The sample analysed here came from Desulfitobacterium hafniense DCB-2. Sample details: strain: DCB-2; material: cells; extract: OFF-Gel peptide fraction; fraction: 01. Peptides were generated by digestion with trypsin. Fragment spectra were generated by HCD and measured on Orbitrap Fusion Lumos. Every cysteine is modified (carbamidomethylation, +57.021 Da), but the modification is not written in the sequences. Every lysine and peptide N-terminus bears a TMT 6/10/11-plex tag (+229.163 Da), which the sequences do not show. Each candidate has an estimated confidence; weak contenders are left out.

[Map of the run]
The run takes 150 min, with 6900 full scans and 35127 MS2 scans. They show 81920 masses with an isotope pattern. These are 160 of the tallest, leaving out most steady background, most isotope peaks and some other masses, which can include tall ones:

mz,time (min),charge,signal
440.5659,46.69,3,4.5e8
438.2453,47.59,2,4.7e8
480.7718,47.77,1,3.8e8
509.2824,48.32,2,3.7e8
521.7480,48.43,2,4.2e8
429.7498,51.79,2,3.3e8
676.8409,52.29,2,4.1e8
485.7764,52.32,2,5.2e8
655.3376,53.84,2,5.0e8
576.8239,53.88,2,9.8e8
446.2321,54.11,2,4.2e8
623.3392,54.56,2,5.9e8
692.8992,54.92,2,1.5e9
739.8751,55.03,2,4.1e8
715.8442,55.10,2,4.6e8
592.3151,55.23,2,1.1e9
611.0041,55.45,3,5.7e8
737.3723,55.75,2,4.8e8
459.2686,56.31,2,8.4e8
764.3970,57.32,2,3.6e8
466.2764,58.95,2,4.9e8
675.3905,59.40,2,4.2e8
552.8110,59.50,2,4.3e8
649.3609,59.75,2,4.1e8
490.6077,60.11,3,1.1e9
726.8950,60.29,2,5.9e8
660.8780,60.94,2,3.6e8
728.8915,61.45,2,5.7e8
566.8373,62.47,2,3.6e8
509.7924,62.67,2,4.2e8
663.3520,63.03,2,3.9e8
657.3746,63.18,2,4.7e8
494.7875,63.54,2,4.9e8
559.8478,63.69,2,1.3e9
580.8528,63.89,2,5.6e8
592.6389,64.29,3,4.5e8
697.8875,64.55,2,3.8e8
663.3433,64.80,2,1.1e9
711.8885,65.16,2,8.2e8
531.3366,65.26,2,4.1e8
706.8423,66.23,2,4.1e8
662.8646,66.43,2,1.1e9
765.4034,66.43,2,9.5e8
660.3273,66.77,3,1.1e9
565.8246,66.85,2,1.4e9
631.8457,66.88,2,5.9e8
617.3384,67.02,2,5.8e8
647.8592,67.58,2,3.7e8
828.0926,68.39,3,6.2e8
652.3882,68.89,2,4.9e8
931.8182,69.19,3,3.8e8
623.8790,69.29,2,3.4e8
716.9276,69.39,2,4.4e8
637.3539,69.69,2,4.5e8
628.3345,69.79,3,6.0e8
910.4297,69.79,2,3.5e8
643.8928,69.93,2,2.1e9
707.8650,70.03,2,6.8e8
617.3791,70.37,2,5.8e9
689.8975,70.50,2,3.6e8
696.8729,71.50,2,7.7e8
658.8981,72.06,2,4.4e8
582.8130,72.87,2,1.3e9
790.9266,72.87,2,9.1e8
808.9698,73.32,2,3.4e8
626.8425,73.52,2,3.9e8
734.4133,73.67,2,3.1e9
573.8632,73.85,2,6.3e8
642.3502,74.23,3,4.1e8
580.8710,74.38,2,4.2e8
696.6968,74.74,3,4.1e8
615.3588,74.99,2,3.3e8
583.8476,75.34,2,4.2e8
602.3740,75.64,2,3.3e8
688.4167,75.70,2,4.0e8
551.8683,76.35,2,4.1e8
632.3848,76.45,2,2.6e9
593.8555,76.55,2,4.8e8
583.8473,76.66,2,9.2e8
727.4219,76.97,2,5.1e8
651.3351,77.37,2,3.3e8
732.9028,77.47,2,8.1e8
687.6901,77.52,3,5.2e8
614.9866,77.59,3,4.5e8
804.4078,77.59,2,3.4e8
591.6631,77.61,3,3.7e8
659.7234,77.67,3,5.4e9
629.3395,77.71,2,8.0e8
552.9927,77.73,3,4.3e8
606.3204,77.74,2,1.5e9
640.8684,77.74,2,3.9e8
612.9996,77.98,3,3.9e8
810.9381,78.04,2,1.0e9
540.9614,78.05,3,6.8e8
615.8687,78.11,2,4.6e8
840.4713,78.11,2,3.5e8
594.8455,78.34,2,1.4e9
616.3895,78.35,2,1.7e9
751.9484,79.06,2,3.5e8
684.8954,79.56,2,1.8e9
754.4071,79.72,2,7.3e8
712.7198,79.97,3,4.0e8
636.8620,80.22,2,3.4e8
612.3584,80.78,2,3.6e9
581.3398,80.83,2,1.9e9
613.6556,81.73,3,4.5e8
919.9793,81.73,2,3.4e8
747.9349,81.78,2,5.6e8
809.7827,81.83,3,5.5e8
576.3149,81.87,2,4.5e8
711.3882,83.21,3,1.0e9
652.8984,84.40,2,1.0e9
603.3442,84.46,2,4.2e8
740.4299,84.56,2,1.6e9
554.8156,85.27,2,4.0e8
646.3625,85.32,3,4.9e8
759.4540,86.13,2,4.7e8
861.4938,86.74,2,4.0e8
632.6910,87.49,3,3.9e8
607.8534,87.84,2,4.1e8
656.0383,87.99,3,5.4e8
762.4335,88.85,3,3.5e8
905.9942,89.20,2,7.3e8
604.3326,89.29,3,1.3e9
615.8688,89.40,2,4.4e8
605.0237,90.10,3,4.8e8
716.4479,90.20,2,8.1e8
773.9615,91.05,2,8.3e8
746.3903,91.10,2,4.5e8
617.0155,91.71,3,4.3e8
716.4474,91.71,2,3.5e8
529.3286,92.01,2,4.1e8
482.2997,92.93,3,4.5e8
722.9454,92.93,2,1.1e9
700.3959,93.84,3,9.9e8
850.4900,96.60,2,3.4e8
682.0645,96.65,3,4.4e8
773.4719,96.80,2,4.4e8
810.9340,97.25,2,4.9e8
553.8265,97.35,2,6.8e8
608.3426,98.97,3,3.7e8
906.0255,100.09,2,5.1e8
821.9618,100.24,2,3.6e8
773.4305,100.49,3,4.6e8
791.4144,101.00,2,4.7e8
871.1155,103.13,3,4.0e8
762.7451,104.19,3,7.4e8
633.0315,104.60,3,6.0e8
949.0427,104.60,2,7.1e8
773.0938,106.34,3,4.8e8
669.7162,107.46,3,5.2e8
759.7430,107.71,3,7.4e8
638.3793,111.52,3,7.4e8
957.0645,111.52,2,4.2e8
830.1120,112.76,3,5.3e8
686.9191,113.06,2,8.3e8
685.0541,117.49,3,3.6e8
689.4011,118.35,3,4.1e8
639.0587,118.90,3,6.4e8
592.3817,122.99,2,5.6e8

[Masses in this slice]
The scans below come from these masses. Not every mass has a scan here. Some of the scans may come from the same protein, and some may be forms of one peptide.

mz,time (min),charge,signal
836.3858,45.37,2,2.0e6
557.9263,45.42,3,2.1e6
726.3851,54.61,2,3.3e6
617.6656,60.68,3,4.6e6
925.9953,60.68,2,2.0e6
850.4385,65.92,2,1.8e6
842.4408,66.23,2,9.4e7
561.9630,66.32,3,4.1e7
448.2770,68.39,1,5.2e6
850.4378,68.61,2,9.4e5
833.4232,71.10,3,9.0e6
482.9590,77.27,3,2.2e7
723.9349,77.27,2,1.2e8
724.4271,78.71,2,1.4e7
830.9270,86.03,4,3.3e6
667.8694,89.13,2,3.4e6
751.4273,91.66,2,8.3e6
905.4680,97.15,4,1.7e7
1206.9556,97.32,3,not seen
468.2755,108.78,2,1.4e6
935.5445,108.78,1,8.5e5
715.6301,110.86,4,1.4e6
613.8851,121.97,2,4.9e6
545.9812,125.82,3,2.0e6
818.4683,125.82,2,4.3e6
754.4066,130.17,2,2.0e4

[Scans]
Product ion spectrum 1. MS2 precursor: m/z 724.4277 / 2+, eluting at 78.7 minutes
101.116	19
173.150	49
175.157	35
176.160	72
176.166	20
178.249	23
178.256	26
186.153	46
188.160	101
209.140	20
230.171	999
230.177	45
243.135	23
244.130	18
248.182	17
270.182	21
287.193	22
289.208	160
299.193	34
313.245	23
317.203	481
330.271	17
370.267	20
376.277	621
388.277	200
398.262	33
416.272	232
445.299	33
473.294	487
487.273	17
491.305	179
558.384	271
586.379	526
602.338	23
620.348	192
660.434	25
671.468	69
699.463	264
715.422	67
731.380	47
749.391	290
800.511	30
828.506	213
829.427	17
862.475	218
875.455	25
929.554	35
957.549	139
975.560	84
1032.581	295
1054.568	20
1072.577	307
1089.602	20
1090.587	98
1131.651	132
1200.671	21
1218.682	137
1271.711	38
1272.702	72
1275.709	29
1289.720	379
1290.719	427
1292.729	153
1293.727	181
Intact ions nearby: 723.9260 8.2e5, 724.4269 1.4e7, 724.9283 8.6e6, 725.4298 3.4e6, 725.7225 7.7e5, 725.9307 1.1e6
Proposed sequence: SVGLIEEN(+0.98)K - 99%
From: Large ribosomal subunit protein uL23 (rplW, B8G1W8)
Identified fragments: y1 (376.277), y2 (491.305), y3 (620.348), y4 (749.391), y5 (862.475), y6 (975.560), y7 (1032.581), y8 (1131.651), b1 (317.203), b2 (416.272), b3 (473.294), b4 (586.379), b5 (699.463), b6 (828.506), b7 (957.549), b8 (1072.577), y3-H2O (602.338), y4-H2O (731.380), b2-H2O (398.262), b8-H2O (1054.568), a1 (289.208), a2 (388.277), a3 (445.299), a4 (558.384), a5 (671.468), a6 (800.511), a7 (929.554), prec-H2O 2+ (715.422), int IE (243.135), int VGL (270.182), tag ion (230.171)

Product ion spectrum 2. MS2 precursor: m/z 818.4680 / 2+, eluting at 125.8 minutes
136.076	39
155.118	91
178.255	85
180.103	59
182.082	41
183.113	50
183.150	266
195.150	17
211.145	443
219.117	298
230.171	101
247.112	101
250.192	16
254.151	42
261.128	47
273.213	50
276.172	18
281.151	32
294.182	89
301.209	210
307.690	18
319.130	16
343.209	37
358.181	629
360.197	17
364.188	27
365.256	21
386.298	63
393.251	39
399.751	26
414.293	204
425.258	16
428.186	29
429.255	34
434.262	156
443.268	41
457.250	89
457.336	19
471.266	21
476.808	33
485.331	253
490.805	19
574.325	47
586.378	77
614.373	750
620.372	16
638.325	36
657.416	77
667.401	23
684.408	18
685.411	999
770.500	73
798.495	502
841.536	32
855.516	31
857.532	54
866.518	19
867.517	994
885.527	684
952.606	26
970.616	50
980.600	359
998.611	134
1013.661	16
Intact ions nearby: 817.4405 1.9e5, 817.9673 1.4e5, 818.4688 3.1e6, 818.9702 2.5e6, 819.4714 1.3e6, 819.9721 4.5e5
Proposed sequence: AIAEAISLPLM(+15.99)VY - 99%
From: 4-hydroxy-tetrahydrodipicolinate synthase (dapA, B8FQY8)
Identified fragments: y1 (182.082), y2 (281.151), y3 (428.186), y5 (638.325), b1 (301.209), b2 (414.293), b3 (485.331), b4 (614.373), b5 (685.411), b6 (798.495), b7 (885.527), b8 (998.611), y3-CH4SO (364.188), y5-CH4SO (574.325), b5-H2O (667.401), b7-H2O (867.517), b8-H2O (980.600), a1 (273.213), a2 (386.298), a3 (457.336), a4 (586.378), a5 (657.416), a6 (770.500), a7 (857.532), a8 (970.616), int LP-CO (183.150), int LP (211.145), int M(+15.99)V-CO (219.117), int M(+15.99)V (247.112), int LM(+15.99) (261.128), int PLM(+15.99) (358.181), int LM(+15.99)V (360.197), int PLM(+15.99)V (457.250), int LPLM(+15.99) (471.266), imm(Y) (136.076), tag ion (230.171)

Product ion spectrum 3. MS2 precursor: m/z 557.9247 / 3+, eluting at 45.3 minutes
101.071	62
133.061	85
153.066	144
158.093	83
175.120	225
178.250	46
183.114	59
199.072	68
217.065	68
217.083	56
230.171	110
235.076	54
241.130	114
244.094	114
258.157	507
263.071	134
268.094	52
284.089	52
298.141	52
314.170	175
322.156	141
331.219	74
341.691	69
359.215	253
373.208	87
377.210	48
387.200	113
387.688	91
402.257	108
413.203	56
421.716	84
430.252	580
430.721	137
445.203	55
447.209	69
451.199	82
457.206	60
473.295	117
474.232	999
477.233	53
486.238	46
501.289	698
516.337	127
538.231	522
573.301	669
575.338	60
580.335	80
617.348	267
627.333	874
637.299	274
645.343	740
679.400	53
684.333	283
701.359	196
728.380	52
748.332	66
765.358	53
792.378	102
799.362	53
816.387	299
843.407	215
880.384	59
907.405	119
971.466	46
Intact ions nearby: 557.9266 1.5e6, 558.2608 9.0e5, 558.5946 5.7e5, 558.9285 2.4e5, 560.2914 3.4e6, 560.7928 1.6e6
Proposed sequence: EAAGSM(+15.99)DQVSEM(+15.99)R - 99%
From: 4-hydroxy-tetrahydrodipicolinate synthase (dapA, B8FQY8)
Identified fragments: y1 (175.120), y2 (322.156), y3 (451.199), y4 (538.231), y5 (637.299), y6 (765.358), y7 (880.384), b1 (359.215), b2 (430.252), b3 (501.289), b5 (645.343), b6 (792.378), b7 (907.405), y1-NH3 (158.093), y2-CH4SO (258.157), y2-NH3 2+ (153.066), y3-CH4SO (387.200), y4-CH4SO (474.232), y5-CH4SO (573.301), y6-CH4SO (701.359), y6-NH3 (748.332), y7-CH4SO (816.387), b5-H2O (627.333), b6-CH4SO (728.380), b7-CH4SO (843.407), b8-CH4SO (971.466), a1 (331.219), a2 (402.257), a3 (473.295), a5 (617.348), int SE-H2O (199.072), int SM(+15.99)-H2O (217.065), int SE (217.083), int SM(+15.99) (235.076), int DQ (244.094), int M(+15.99)D (263.071), imm(Q) (101.071), tag ion (230.171)

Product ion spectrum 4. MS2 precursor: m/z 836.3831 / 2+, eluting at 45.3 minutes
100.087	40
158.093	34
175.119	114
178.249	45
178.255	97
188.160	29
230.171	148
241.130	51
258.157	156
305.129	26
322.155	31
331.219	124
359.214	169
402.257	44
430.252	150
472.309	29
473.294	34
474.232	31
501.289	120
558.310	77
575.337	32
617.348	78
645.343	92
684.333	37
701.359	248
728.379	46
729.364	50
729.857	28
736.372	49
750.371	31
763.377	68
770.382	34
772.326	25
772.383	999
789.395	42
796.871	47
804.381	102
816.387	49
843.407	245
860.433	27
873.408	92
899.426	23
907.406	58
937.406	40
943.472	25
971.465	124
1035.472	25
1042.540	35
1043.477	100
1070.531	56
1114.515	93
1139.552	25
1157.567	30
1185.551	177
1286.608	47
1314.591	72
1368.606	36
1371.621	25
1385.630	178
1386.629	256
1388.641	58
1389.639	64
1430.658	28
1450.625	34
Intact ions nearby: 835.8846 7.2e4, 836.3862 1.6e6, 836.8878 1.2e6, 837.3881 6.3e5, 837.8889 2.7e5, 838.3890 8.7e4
Same neutral mass as scan 3, in a different charge state and at about the same time. Shared peaks include that scan's b1, b2, b3, b5, b7, y1 and y2.
Proposed sequence: EAAGSM(+15.99)DQVSEM(+15.99)R - 99%
From: 4-hydroxy-tetrahydrodipicolinate synthase (dapA, B8FQY8)
Identified fragments: y1 (175.119), y2 (322.155), b1 (359.214), b2 (430.252), b3 (501.289), b4 (558.310), b5 (645.343), b7 (907.406), b8 (1035.472), y1-NH3 (158.093), y2-CH4SO (258.157), y2-NH3 (305.129), y4-CH4SO (474.232), y6-CH4SO (701.359), y7-CH4SO (816.387), b6-CH4SO (728.379), b7-CH4SO (843.407), b8-CH4SO (971.465), b9-CH4SO (1070.531), b10-CH4SO (1157.567), b11-CH4SO (1286.608), a1 (331.219), a2 (402.257), a3 (473.294), a5 (617.348), prec-CH4SO 2+ (804.381), tag ion (230.171)

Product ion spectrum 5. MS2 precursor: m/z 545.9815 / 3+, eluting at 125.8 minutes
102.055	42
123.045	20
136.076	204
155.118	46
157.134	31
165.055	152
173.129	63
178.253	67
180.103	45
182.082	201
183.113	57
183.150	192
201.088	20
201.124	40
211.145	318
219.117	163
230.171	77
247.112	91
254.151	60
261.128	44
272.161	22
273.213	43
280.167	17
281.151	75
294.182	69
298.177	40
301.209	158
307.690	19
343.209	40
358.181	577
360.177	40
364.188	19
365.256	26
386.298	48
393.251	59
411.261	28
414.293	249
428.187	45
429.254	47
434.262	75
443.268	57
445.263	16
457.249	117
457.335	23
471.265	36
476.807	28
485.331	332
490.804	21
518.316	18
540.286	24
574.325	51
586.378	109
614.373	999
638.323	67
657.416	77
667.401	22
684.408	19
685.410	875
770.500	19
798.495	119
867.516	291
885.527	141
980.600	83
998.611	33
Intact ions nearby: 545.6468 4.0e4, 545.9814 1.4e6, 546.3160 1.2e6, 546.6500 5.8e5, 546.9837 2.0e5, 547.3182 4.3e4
The same neutral mass as scan 2, in a different charge state and at about the same time. The peaks in common include that scan's b5, b6, b7, b8, y1, y2, y3 and y5.
Proposed sequence: AIAEAISLPLM(+15.99)VY - 95%
From: 4-hydroxy-tetrahydrodipicolinate synthase (dapA, B8FQY8)
Identified fragments: y1 (182.082), y2 (281.151), y3 (428.187), y5 (638.323), b1 (301.209), b2 (414.293), b3 (485.331), b4 (614.373), b5 (685.410), b6 (798.495), b7 (885.527), b8 (998.611), y3-CH4SO (364.188), y5-CH4SO (574.325), b5-H2O (667.401), b7-H2O (867.516), b8-H2O (980.600), a1 (273.213), a2 (386.298), a3 (457.335), a4 (586.378), a5 (657.416), a6 (770.500), int IS-CO (173.129), int IS-H2O (183.113), int LP-CO (183.150), int AE (201.088), int IS (201.124), int LP (211.145), int M(+15.99)V-CO (219.117), int M(+15.99)V (247.112), int AIS-H2O (254.151), int LM(+15.99) (261.128), int AIS (272.161), int SLP-H2O (280.167), int SLP (298.177), int PLM(+15.99) (358.181), int ISLP (411.261), int PLM(+15.99)V (457.249), int LPLM(+15.99) (471.265), imm(E) (102.055), imm(Y) (136.076), tag ion (230.171)

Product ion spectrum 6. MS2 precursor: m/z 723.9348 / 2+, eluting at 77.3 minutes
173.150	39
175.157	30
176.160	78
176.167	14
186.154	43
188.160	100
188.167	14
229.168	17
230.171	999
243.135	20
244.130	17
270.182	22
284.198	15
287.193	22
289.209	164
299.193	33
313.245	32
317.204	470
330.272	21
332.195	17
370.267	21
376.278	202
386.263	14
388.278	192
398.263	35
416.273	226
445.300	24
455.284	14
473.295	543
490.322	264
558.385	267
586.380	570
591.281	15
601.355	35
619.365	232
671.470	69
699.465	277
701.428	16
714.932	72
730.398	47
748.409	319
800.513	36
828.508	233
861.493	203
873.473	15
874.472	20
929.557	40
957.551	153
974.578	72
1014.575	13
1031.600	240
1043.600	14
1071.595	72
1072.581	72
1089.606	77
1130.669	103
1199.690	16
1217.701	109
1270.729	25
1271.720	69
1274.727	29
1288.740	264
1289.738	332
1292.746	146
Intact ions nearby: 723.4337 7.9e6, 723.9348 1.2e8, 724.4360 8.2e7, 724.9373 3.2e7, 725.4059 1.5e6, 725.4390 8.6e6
Against scan 1, the neutral mass is about 0.99 Da lighter. Shared peaks include that scan's b1, b2, b3, b4, b5, b6, b7 and y1. Moved by the same mass: that scan's b8 to 1071.595, y2 to 490.322, y3 to 619.365, y4 to 748.409, y5 to 861.493.
Proposed sequence: SVGLIEENK - 99%
From: Large ribosomal subunit protein uL23 (rplW, B8G1W8)
Identified fragments: y1 (376.278), y2 (490.322), y3 (619.365), y4 (748.409), y5 (861.493), y6 (974.578), y7 (1031.600), y8 (1130.669), b1 (317.204), b2 (416.273), b3 (473.295), b4 (586.380), b5 (699.465), b6 (828.508), b7 (957.551), b8 (1071.595), y3-H2O (601.355), y4-H2O (730.398), y7-NH3 (1014.575), b2-H2O (398.263), b3-H2O (455.284), a1 (289.209), a2 (388.278), a3 (445.300), a4 (558.385), a5 (671.470), a6 (800.513), a7 (929.557), a8 (1043.600), prec-H2O 2+ (714.932), int IE (243.135), int VGL (270.182), int GLI (284.198), tag ion (230.171)

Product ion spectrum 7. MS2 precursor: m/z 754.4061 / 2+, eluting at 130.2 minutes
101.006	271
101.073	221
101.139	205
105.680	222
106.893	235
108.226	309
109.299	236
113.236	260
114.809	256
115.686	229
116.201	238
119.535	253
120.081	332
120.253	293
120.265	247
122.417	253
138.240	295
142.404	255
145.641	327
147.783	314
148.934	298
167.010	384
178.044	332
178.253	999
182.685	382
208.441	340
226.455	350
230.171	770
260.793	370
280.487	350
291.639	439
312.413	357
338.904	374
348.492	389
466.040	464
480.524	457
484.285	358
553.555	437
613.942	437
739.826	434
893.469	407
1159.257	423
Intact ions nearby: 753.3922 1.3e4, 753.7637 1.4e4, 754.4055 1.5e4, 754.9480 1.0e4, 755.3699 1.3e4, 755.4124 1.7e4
Proposed sequence: unknown

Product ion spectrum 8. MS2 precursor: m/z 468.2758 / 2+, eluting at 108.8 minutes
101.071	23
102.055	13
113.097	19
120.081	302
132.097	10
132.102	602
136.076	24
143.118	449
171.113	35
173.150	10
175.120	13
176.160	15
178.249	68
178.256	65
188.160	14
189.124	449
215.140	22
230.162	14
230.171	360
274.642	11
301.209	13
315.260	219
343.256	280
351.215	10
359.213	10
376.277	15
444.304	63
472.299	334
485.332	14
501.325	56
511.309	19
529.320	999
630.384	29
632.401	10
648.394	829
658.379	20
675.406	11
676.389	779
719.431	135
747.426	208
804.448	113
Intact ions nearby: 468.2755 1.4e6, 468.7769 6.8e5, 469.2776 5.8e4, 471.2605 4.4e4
Proposed sequence: IEGFAGL - 99%
From: Large ribosomal subunit protein uL23 (rplW, B8G1W8)
Identified fragments: y1 (132.102), y2 (189.124), b1 (343.256), b2 (472.299), b3 (529.320), b4 (676.389), b5 (747.426), b6 (804.448), y2-H2O (171.113), b3-H2O (511.309), b4-H2O (658.379), a1 (315.260), a2 (444.304), a3 (501.325), a4 (648.394), a5 (719.431), imm(E) (102.055), imm(F) (120.081), tag ion (230.171)

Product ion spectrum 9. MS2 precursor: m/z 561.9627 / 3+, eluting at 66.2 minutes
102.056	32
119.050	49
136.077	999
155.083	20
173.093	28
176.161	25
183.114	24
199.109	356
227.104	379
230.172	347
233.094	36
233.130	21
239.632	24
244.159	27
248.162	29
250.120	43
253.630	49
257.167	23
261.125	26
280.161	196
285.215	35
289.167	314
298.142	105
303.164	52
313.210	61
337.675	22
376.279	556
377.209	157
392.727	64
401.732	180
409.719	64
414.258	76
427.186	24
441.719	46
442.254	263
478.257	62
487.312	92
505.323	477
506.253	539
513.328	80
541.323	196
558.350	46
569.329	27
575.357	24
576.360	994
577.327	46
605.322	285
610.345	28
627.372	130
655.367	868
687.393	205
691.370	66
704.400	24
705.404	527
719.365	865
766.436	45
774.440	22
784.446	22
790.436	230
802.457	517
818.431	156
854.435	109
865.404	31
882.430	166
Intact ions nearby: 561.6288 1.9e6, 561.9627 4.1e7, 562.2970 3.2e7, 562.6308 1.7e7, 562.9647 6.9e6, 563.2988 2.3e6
Proposed sequence: M(+15.99)EVNYPEAEK - 99%
From: 4-hydroxy-tetrahydrodipicolinate synthase (dapA, B8FQY8)
Identified fragments: y1 (376.279), y2 (505.323), y3 (576.360), y4 (705.404), y5 (802.457), y5 2+ (401.732), b1 (377.209), b2 (506.253), b3 (605.322), b4 (719.365), b5 (882.430), y2-H2O (487.312), y2-H2O 2+ (244.159), y3-H2O (558.350), y4-H2O (687.393), y5-H2O (784.446), y5-H2O 2+ (392.727), b2-CH4SO (442.254), b3-CH4SO (541.323), b4-CH4SO (655.367), b5-CH4SO (818.431), b5-NH3 (865.404), a2 (478.257), a3 (577.327), a4 (691.370), a5 (854.435), int PE-CO (199.109), int PE (227.104), int YP-CO (233.130), int YP (261.125), int PEA (298.142), int PEAE (427.186), imm(E) (102.056), imm(Y) (136.077), tag ion (230.172)

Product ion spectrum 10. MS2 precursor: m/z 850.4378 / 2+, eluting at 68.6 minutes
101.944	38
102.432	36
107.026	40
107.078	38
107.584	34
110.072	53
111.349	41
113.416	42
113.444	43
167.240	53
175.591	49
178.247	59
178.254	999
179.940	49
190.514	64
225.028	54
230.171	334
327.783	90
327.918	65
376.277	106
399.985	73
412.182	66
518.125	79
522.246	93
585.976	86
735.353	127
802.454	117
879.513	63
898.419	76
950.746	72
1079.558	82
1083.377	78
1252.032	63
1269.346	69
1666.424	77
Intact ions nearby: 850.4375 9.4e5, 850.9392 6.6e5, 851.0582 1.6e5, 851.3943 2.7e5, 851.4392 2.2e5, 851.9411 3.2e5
Compared with scan 9, this peptide measures about 15.99 Da heavier. Recurring here: scan 9's y1 and y5. Moved by the same mass: scan 9's b2 to 522.246, b4 to 735.353, b5 to 898.419.
Proposed sequence: M(+31.99)EVNYPEAEK - 90%
From: 4-hydroxy-tetrahydrodipicolinate synthase (dapA, B8FQY8)
Identified fragments: y1 (376.277), y5 (802.454), y7 (1079.558), b2 (522.246), b4 (735.353), b5 (898.419), tag ion (230.171)

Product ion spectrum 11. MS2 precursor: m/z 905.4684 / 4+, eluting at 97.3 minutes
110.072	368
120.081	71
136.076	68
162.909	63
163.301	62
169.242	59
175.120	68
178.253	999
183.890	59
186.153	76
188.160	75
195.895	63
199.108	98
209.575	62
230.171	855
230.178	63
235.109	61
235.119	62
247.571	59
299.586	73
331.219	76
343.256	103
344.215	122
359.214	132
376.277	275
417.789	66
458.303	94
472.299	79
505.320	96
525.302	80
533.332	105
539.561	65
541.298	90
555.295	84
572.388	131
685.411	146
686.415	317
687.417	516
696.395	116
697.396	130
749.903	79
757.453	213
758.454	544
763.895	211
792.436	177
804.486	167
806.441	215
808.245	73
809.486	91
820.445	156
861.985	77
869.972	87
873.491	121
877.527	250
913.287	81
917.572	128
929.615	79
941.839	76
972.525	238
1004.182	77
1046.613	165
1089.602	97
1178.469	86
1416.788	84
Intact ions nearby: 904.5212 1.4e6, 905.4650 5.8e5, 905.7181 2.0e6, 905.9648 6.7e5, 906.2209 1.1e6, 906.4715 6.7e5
Proposed sequence: LANYLIEHGNDGIVVCGTTGESPTVSAEEK - 90%
From: 4-hydroxy-tetrahydrodipicolinate synthase (dapA, B8FQY8)
Identified fragments: y1 (376.277), y2 (505.320), y5 (792.436), y8 (1089.602), b1 (343.256), b5 (804.486), b6 (917.572), b7 (1046.613), b12 2+ (763.895), b13 2+ (820.445), b14 2+ (869.972), y6-H2O (873.491), imm(H) (110.072), imm(Y) (136.076), tag ion (230.171)

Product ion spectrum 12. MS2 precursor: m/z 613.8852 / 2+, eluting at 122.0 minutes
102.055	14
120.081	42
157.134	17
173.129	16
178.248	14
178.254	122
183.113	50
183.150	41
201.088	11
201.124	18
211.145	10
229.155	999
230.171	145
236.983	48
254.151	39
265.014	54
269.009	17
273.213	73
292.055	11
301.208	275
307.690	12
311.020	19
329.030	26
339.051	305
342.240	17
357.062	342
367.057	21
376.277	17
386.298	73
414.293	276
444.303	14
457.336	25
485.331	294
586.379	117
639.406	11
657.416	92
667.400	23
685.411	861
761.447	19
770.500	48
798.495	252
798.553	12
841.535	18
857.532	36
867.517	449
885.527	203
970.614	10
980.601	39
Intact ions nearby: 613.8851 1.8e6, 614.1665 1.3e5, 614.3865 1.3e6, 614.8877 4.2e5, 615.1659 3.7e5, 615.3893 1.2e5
Relative to scan 2, this peptide measures about 409.17 Da lighter. Shared peaks include that scan's b1, b2, b3, b5, b6 and b7. Moved by the same mass: scan 2's y5 to 229.155 (y2 here).
Proposed sequence: AIAEAISLPL - 99%
From: 4-hydroxy-tetrahydrodipicolinate synthase (dapA, B8FQY8)
Identified fragments: y2 (229.155), y3 (342.240), b1 (301.208), b2 (414.293), b3 (485.331), b5 (685.411), b6 (798.495), b7 (885.527), y2-H2O (211.145), b5-H2O (667.400), b7-H2O (867.517), b8-H2O (980.601), a1 (273.213), a2 (386.298), a3 (457.336), a5 (657.416), a6 (770.500), a7 (857.532), int IS-CO (173.129), int IS-H2O (183.113), int AE (201.088), int IS (201.124), imm(E) (102.055), tag ion (230.171)

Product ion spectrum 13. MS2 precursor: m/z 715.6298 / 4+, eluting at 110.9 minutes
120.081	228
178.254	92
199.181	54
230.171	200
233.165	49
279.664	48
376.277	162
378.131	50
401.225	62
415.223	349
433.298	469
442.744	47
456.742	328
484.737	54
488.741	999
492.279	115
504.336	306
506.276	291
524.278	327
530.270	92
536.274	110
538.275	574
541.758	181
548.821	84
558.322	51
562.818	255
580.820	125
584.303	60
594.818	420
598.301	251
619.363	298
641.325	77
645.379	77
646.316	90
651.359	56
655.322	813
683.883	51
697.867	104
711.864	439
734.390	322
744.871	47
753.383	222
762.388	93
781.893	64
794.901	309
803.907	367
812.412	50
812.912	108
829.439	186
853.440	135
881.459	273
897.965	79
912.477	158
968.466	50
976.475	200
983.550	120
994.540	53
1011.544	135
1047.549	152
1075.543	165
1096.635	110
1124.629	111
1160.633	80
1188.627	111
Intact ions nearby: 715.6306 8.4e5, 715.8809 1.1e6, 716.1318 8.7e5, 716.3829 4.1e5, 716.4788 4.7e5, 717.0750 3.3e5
Proposed sequence: unidentified

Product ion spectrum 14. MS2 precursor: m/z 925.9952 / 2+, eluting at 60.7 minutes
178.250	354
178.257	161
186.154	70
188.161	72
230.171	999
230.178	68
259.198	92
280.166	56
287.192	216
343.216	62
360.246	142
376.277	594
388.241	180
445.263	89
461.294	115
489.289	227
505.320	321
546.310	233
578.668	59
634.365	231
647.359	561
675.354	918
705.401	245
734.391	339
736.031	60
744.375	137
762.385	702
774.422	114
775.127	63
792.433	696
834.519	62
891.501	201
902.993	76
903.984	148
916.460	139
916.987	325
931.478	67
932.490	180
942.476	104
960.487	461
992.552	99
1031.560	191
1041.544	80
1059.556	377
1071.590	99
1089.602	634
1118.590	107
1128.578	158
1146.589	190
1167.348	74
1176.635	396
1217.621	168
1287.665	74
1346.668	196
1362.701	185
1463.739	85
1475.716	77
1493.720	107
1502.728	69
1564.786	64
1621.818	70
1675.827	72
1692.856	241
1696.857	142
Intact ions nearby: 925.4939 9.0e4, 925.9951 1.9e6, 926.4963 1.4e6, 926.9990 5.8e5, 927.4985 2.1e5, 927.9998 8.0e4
Compared with scan 11, the neutral mass is about 1767.87 Da lighter. The peaks in common include scan 11's y1, y2, y5 and y8.
Proposed sequence: GTTGESPTVSAEEK - 99%
From: 4-hydroxy-tetrahydrodipicolinate synthase (dapA, B8FQY8)
Identified fragments: y1 (376.277), y2 (505.320), y3 (634.365), y4 (705.401), y5 (792.433), y6 (891.501), y7 (992.552), y8 (1089.602), y9 (1176.635), y11 (1362.701), y12 (1463.739), y13 (1564.786), b1 (287.192), b2 (388.241), b3 (489.289), b4 (546.310), b5 (675.354), b6 (762.385), b8 (960.487), b9 (1059.556), b10 (1146.589), b11 (1217.621), b12 (1346.668), b13 (1475.716), y5-H2O (774.422), y8-H2O (1071.590), y10-H2O (1287.665), b6-H2O (744.375), b8-H2O (942.476), b9-H2O (1041.544), b10-H2O (1128.578), a1 (259.198), a2 (360.246), a3 (461.294), a5 (647.359), a6 (734.391), a8 (932.490), a9 (1031.560), a10 (1118.590), prec-H2O 2+ (916.987), tag ion (230.171)

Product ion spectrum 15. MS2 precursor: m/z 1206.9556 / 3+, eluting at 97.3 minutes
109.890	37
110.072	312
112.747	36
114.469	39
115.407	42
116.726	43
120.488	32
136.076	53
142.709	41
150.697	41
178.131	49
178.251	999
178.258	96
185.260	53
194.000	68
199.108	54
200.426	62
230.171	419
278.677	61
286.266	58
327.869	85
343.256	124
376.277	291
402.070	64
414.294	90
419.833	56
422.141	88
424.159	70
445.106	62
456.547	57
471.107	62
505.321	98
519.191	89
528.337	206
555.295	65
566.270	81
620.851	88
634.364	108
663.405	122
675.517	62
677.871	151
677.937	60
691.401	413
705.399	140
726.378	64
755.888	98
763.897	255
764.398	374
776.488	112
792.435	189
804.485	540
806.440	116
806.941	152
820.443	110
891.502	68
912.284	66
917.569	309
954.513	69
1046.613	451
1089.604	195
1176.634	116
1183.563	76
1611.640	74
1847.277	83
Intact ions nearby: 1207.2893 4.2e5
Same neutral mass as scan 11, at another charge and at about the same time. Shared peaks include scan 11's b6, b7, b12 2+, b13 2+, y1, y2, y5 and y8.
Proposed sequence: LANYLIEHGNDGIVVCGTTGESPTVSAEEK - 99%
From: 4-hydroxy-tetrahydrodipicolinate synthase (dapA, B8FQY8)
Identified fragments: y1 (376.277), y2 (505.321), y3 (634.364), y4 (705.399), y5 (792.435), y6 (891.502), y8 (1089.604), y9 (1176.634), b1 (343.256), b2 (414.294), b3 (528.337), b4 (691.401), b5 (804.485), b6 (917.569), b7 (1046.613), b9 2+ (620.851), b10 2+ (677.871), b12 2+ (763.897), b13 2+ (820.443), b11-H2O 2+ (726.378), a4 (663.405), a5 (776.488), int PT (199.108), int HGND (424.159), imm(H) (110.072), imm(Y) (136.076), tag ion (230.171), b12 2+ isotope (764.398)

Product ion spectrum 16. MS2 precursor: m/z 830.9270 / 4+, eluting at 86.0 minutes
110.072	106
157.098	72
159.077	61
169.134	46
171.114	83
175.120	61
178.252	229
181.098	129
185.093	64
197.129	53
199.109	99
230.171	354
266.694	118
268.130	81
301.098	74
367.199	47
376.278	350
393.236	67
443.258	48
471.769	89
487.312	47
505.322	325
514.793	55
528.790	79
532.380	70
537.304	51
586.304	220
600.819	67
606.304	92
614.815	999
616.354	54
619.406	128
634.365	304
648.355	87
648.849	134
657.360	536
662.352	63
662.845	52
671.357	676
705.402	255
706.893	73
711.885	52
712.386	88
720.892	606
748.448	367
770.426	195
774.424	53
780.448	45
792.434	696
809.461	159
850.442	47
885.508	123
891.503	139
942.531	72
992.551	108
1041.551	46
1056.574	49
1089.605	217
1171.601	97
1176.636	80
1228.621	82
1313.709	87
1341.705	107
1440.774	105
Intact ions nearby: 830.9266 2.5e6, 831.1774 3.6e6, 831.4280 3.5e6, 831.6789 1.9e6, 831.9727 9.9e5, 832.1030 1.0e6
Relative to scan 11, this peptide measures about 298.17 Da lighter. Recurring here: scan 11's y1, y2, y5 and y8. Moved by the same mass, divided by the ion's charge: that scan's b6 to 619.406 (b3 here), b7 to 748.448 (b4 here), b12 2+ to 614.815 (b9 2+ here), b13 2+ to 671.357 (b10 2+ here), b14 2+ to 720.892 (b11 2+ here).
Proposed sequence: YLIEHGNDGIVVCGTTGESPTVSAEEK - 99%
From: 4-hydroxy-tetrahydrodipicolinate synthase (dapA, B8FQY8)
Identified fragments: y1 (376.278), y2 (505.322), y3 (634.365), y4 (705.402), y5 (792.434), y6 (891.503), y7 (992.551), y8 (1089.605), y9 (1176.636), b1 (393.236), b3 (619.406), b4 (748.448), b5 (885.508), b5 2+ (443.258), b6 (942.531), b6 2+ (471.769), b7 (1056.574), b7 2+ (528.790), b8 (1171.601), b8 2+ (586.304), b9 (1228.621), b9 2+ (614.815), b10 (1341.705), b10 2+ (671.357), b11 (1440.774), b11 2+ (720.892), b12 2+ (770.426), b13 2+ (850.442), y2-H2O (487.312), y3-H2O (616.354), y5-H2O (774.424), b9-NH3 2+ (606.304), b10-H2O 2+ (662.352), b10-NH3 2+ (662.845), b11-H2O 2+ (711.885), a10 (1313.709), int SP-CO (157.098), int GT (159.077), int GI (171.114), int PT-H2O (181.098), int SP (185.093), int PT (199.109), imm(H) (110.072), tag ion (230.171), b11-H2O 2+ isotope (712.386)

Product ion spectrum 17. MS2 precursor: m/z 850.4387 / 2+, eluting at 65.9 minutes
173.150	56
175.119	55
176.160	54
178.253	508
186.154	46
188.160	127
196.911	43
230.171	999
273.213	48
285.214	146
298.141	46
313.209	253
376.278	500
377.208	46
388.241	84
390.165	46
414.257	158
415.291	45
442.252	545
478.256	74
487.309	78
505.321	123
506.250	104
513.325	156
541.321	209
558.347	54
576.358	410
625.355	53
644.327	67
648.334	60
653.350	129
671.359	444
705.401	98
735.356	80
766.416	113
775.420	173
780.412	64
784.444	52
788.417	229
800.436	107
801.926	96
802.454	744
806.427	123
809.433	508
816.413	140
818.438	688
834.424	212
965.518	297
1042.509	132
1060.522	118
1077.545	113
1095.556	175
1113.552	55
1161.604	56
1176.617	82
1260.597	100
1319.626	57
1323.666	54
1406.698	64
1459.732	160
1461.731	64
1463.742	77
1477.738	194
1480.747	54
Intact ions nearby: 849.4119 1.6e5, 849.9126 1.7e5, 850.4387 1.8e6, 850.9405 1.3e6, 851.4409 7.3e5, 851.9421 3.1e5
Proposed sequence: unidentified

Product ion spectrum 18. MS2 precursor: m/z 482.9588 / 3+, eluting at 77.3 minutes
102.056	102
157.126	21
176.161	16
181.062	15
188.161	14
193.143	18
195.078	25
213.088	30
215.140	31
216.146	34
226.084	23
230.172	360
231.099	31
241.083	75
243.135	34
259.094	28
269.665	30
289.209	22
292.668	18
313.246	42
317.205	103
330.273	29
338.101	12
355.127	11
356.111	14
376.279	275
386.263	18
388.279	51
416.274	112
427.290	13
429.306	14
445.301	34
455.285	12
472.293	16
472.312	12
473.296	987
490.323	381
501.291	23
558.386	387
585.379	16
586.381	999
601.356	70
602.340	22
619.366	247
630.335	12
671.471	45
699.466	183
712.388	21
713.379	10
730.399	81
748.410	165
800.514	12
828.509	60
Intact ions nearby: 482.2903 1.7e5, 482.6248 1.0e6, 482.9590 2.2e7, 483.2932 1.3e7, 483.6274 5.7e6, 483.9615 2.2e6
The same neutral mass as scan 6, in a different charge state and at about the same time. Recurring here: that scan's b3, b4, b5, b6, y1, y2, y3 and y4.
Proposed sequence: SVGLIEENK - 99%
From: Large ribosomal subunit protein uL23 (rplW, B8G1W8)
Identified fragments: y1 (376.279), y2 (490.323), y3 (619.366), y4 (748.410), b1 (317.205), b2 (416.274), b3 (473.296), b4 (586.381), b5 (699.466), b6 (828.509), y2-H2O (472.312), y3-H2O (601.356), y3-NH3 (602.340), y4-H2O (730.399), b3-H2O (455.285), a1 (289.209), a2 (388.279), a3 (445.301), a4 (558.386), a5 (671.471), a6 (800.514), int IE-CO (215.140), int EE-CO (231.099), int EE-H2O (241.083), int IE (243.135), int EE (259.094), imm(E) (102.056), tag ion (230.172)

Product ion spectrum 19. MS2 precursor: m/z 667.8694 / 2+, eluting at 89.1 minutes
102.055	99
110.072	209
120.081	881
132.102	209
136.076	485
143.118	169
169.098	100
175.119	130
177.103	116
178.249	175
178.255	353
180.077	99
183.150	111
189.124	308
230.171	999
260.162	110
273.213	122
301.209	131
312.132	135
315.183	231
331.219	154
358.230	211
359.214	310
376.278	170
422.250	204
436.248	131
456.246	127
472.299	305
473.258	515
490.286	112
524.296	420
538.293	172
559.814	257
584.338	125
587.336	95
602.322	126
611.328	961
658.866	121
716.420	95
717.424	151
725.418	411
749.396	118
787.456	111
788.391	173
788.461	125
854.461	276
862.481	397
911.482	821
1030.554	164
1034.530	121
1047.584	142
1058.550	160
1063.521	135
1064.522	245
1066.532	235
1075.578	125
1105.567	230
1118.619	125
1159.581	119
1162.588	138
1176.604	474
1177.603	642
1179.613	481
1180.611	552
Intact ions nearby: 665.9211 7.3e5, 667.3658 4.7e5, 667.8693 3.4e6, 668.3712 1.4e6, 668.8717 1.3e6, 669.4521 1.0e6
Relative to scan 8, the neutral mass is about 399.19 Da heavier. The peaks in common include that scan's y1 and y2. Moved by the same mass: scan 8's b4 to 1075.578 (b8 here).
Proposed sequence: AGDRIEGFAGL - 98%
From: Large ribosomal subunit protein uL23 (rplW, B8G1W8)
Identified fragments: y1 (132.102), y2 (189.124), y3 (260.162), y8 (862.481), y10 (1034.530), b1 (301.209), b2 (358.230), b3 (473.258), b6 2+ (436.248), b8 (1075.578), b8 2+ (538.293), b10 2+ (602.322), b5-NH3 (725.418), b6-NH3 (854.461), b7-NH3 (911.482), b7-NH3 2+ (456.246), b8-NH3 (1058.550), a1 (273.213), a8 (1047.584), prec-H2O 2+ (658.866), imm(E) (102.055), imm(F) (120.081), tag ion (230.171)

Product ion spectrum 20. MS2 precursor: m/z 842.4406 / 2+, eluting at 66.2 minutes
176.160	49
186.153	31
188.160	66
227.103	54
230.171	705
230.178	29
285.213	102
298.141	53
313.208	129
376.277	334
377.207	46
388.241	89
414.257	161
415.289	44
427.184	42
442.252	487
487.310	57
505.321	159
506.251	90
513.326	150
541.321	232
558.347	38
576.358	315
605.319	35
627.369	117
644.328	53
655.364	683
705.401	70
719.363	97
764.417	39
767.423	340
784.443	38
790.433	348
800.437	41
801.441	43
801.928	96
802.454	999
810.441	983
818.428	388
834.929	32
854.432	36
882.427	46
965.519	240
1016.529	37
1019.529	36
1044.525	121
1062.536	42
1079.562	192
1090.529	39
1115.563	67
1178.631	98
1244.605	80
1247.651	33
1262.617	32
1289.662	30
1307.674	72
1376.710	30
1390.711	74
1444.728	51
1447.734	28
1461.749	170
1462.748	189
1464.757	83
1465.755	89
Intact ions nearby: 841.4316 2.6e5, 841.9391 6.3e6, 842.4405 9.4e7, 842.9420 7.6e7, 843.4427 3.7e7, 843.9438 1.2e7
Same neutral mass as scan 9, at another charge and at about the same time. Recurring here: that scan's b3, b4, b5, y1, y2, y3, y4 and y5.
Proposed sequence: M(+15.99)EVNYPEAEK - 99%
From: 4-hydroxy-tetrahydrodipicolinate synthase (dapA, B8FQY8)
Identified fragments: y1 (376.277), y2 (505.321), y3 (576.358), y4 (705.401), y5 (802.454), y6 (965.519), y7 (1079.562), y8 (1178.631), y9 (1307.674), b1 (377.207), b2 (506.251), b3 (605.319), b4 (719.363), b5 (882.427), y2-H2O (487.310), y3-H2O (558.347), y5-H2O (784.443), y7-NH3 (1062.536), y9-H2O (1289.662), b2-CH4SO (442.252), b3-CH4SO (541.321), b4-CH4SO (655.364), b5-CH4SO (818.428), b7-CH4SO (1044.525), b8-CH4SO (1115.563), b9-CH4SO (1244.605), a5 (854.432), prec-CH4SO 2+ (810.441), int PEA (298.141), int PEAE (427.184), tag ion (230.171)

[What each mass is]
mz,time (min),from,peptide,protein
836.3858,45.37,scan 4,EAAGSM(+15.99)DQVSEM(+15.99)R,dapA
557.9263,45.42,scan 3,EAAGSM(+15.99)DQVSEM(+15.99)R,dapA
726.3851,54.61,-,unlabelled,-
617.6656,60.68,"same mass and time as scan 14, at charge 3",GTTGESPTVSAEEK,dapA
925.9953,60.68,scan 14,GTTGESPTVSAEEK,dapA
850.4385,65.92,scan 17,unlabelled,-
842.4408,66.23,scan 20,M(+15.99)EVNYPEAEK,dapA
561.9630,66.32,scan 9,M(+15.99)EVNYPEAEK,dapA
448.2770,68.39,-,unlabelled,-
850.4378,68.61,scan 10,M(+31.99)EVNYPEAEK,dapA
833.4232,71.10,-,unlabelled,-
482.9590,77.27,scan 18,SVGLIEENK,rplW
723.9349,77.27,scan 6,SVGLIEENK,rplW
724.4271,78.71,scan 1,SVGLIEEN(+0.98)K,rplW
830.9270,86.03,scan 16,YLIEHGNDGIVVCGTTGESPTVSAEEK,dapA
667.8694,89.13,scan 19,AGDRIEGFAGL,rplW
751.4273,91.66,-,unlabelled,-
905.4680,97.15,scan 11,LANYLIEHGNDGIVVCGTTGESPTVSAEEK,dapA
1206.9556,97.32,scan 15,LANYLIEHGNDGIVVCGTTGESPTVSAEEK,dapA
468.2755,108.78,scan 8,IEGFAGL,rplW
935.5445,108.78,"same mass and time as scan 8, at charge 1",IEGFAGL,rplW
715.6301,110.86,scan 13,unlabelled,-
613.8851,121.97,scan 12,AIAEAISLPL,dapA
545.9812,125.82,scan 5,AIAEAISLPLM(+15.99)VY,dapA
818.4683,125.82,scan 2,AIAEAISLPLM(+15.99)VY,dapA
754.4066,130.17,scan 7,unlabelled,-

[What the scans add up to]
- Scans 1, 6, 8, 18 and 19: 3 peptides of Large ribosomal subunit protein uL23 (rplW, B8G1W8). These scans cover residues 17-25 and 85-95 of its 95 residues.
- Scans 2, 3, 4, 5, 9, 10, 11, 12, 14, 15, 16 and 20: 7 peptides of 4-hydroxy-tetrahydrodipicolinate synthase (dapA, B8FQY8). These scans cover residues 18-57, 122-134 and 163-175 of its 291 residues.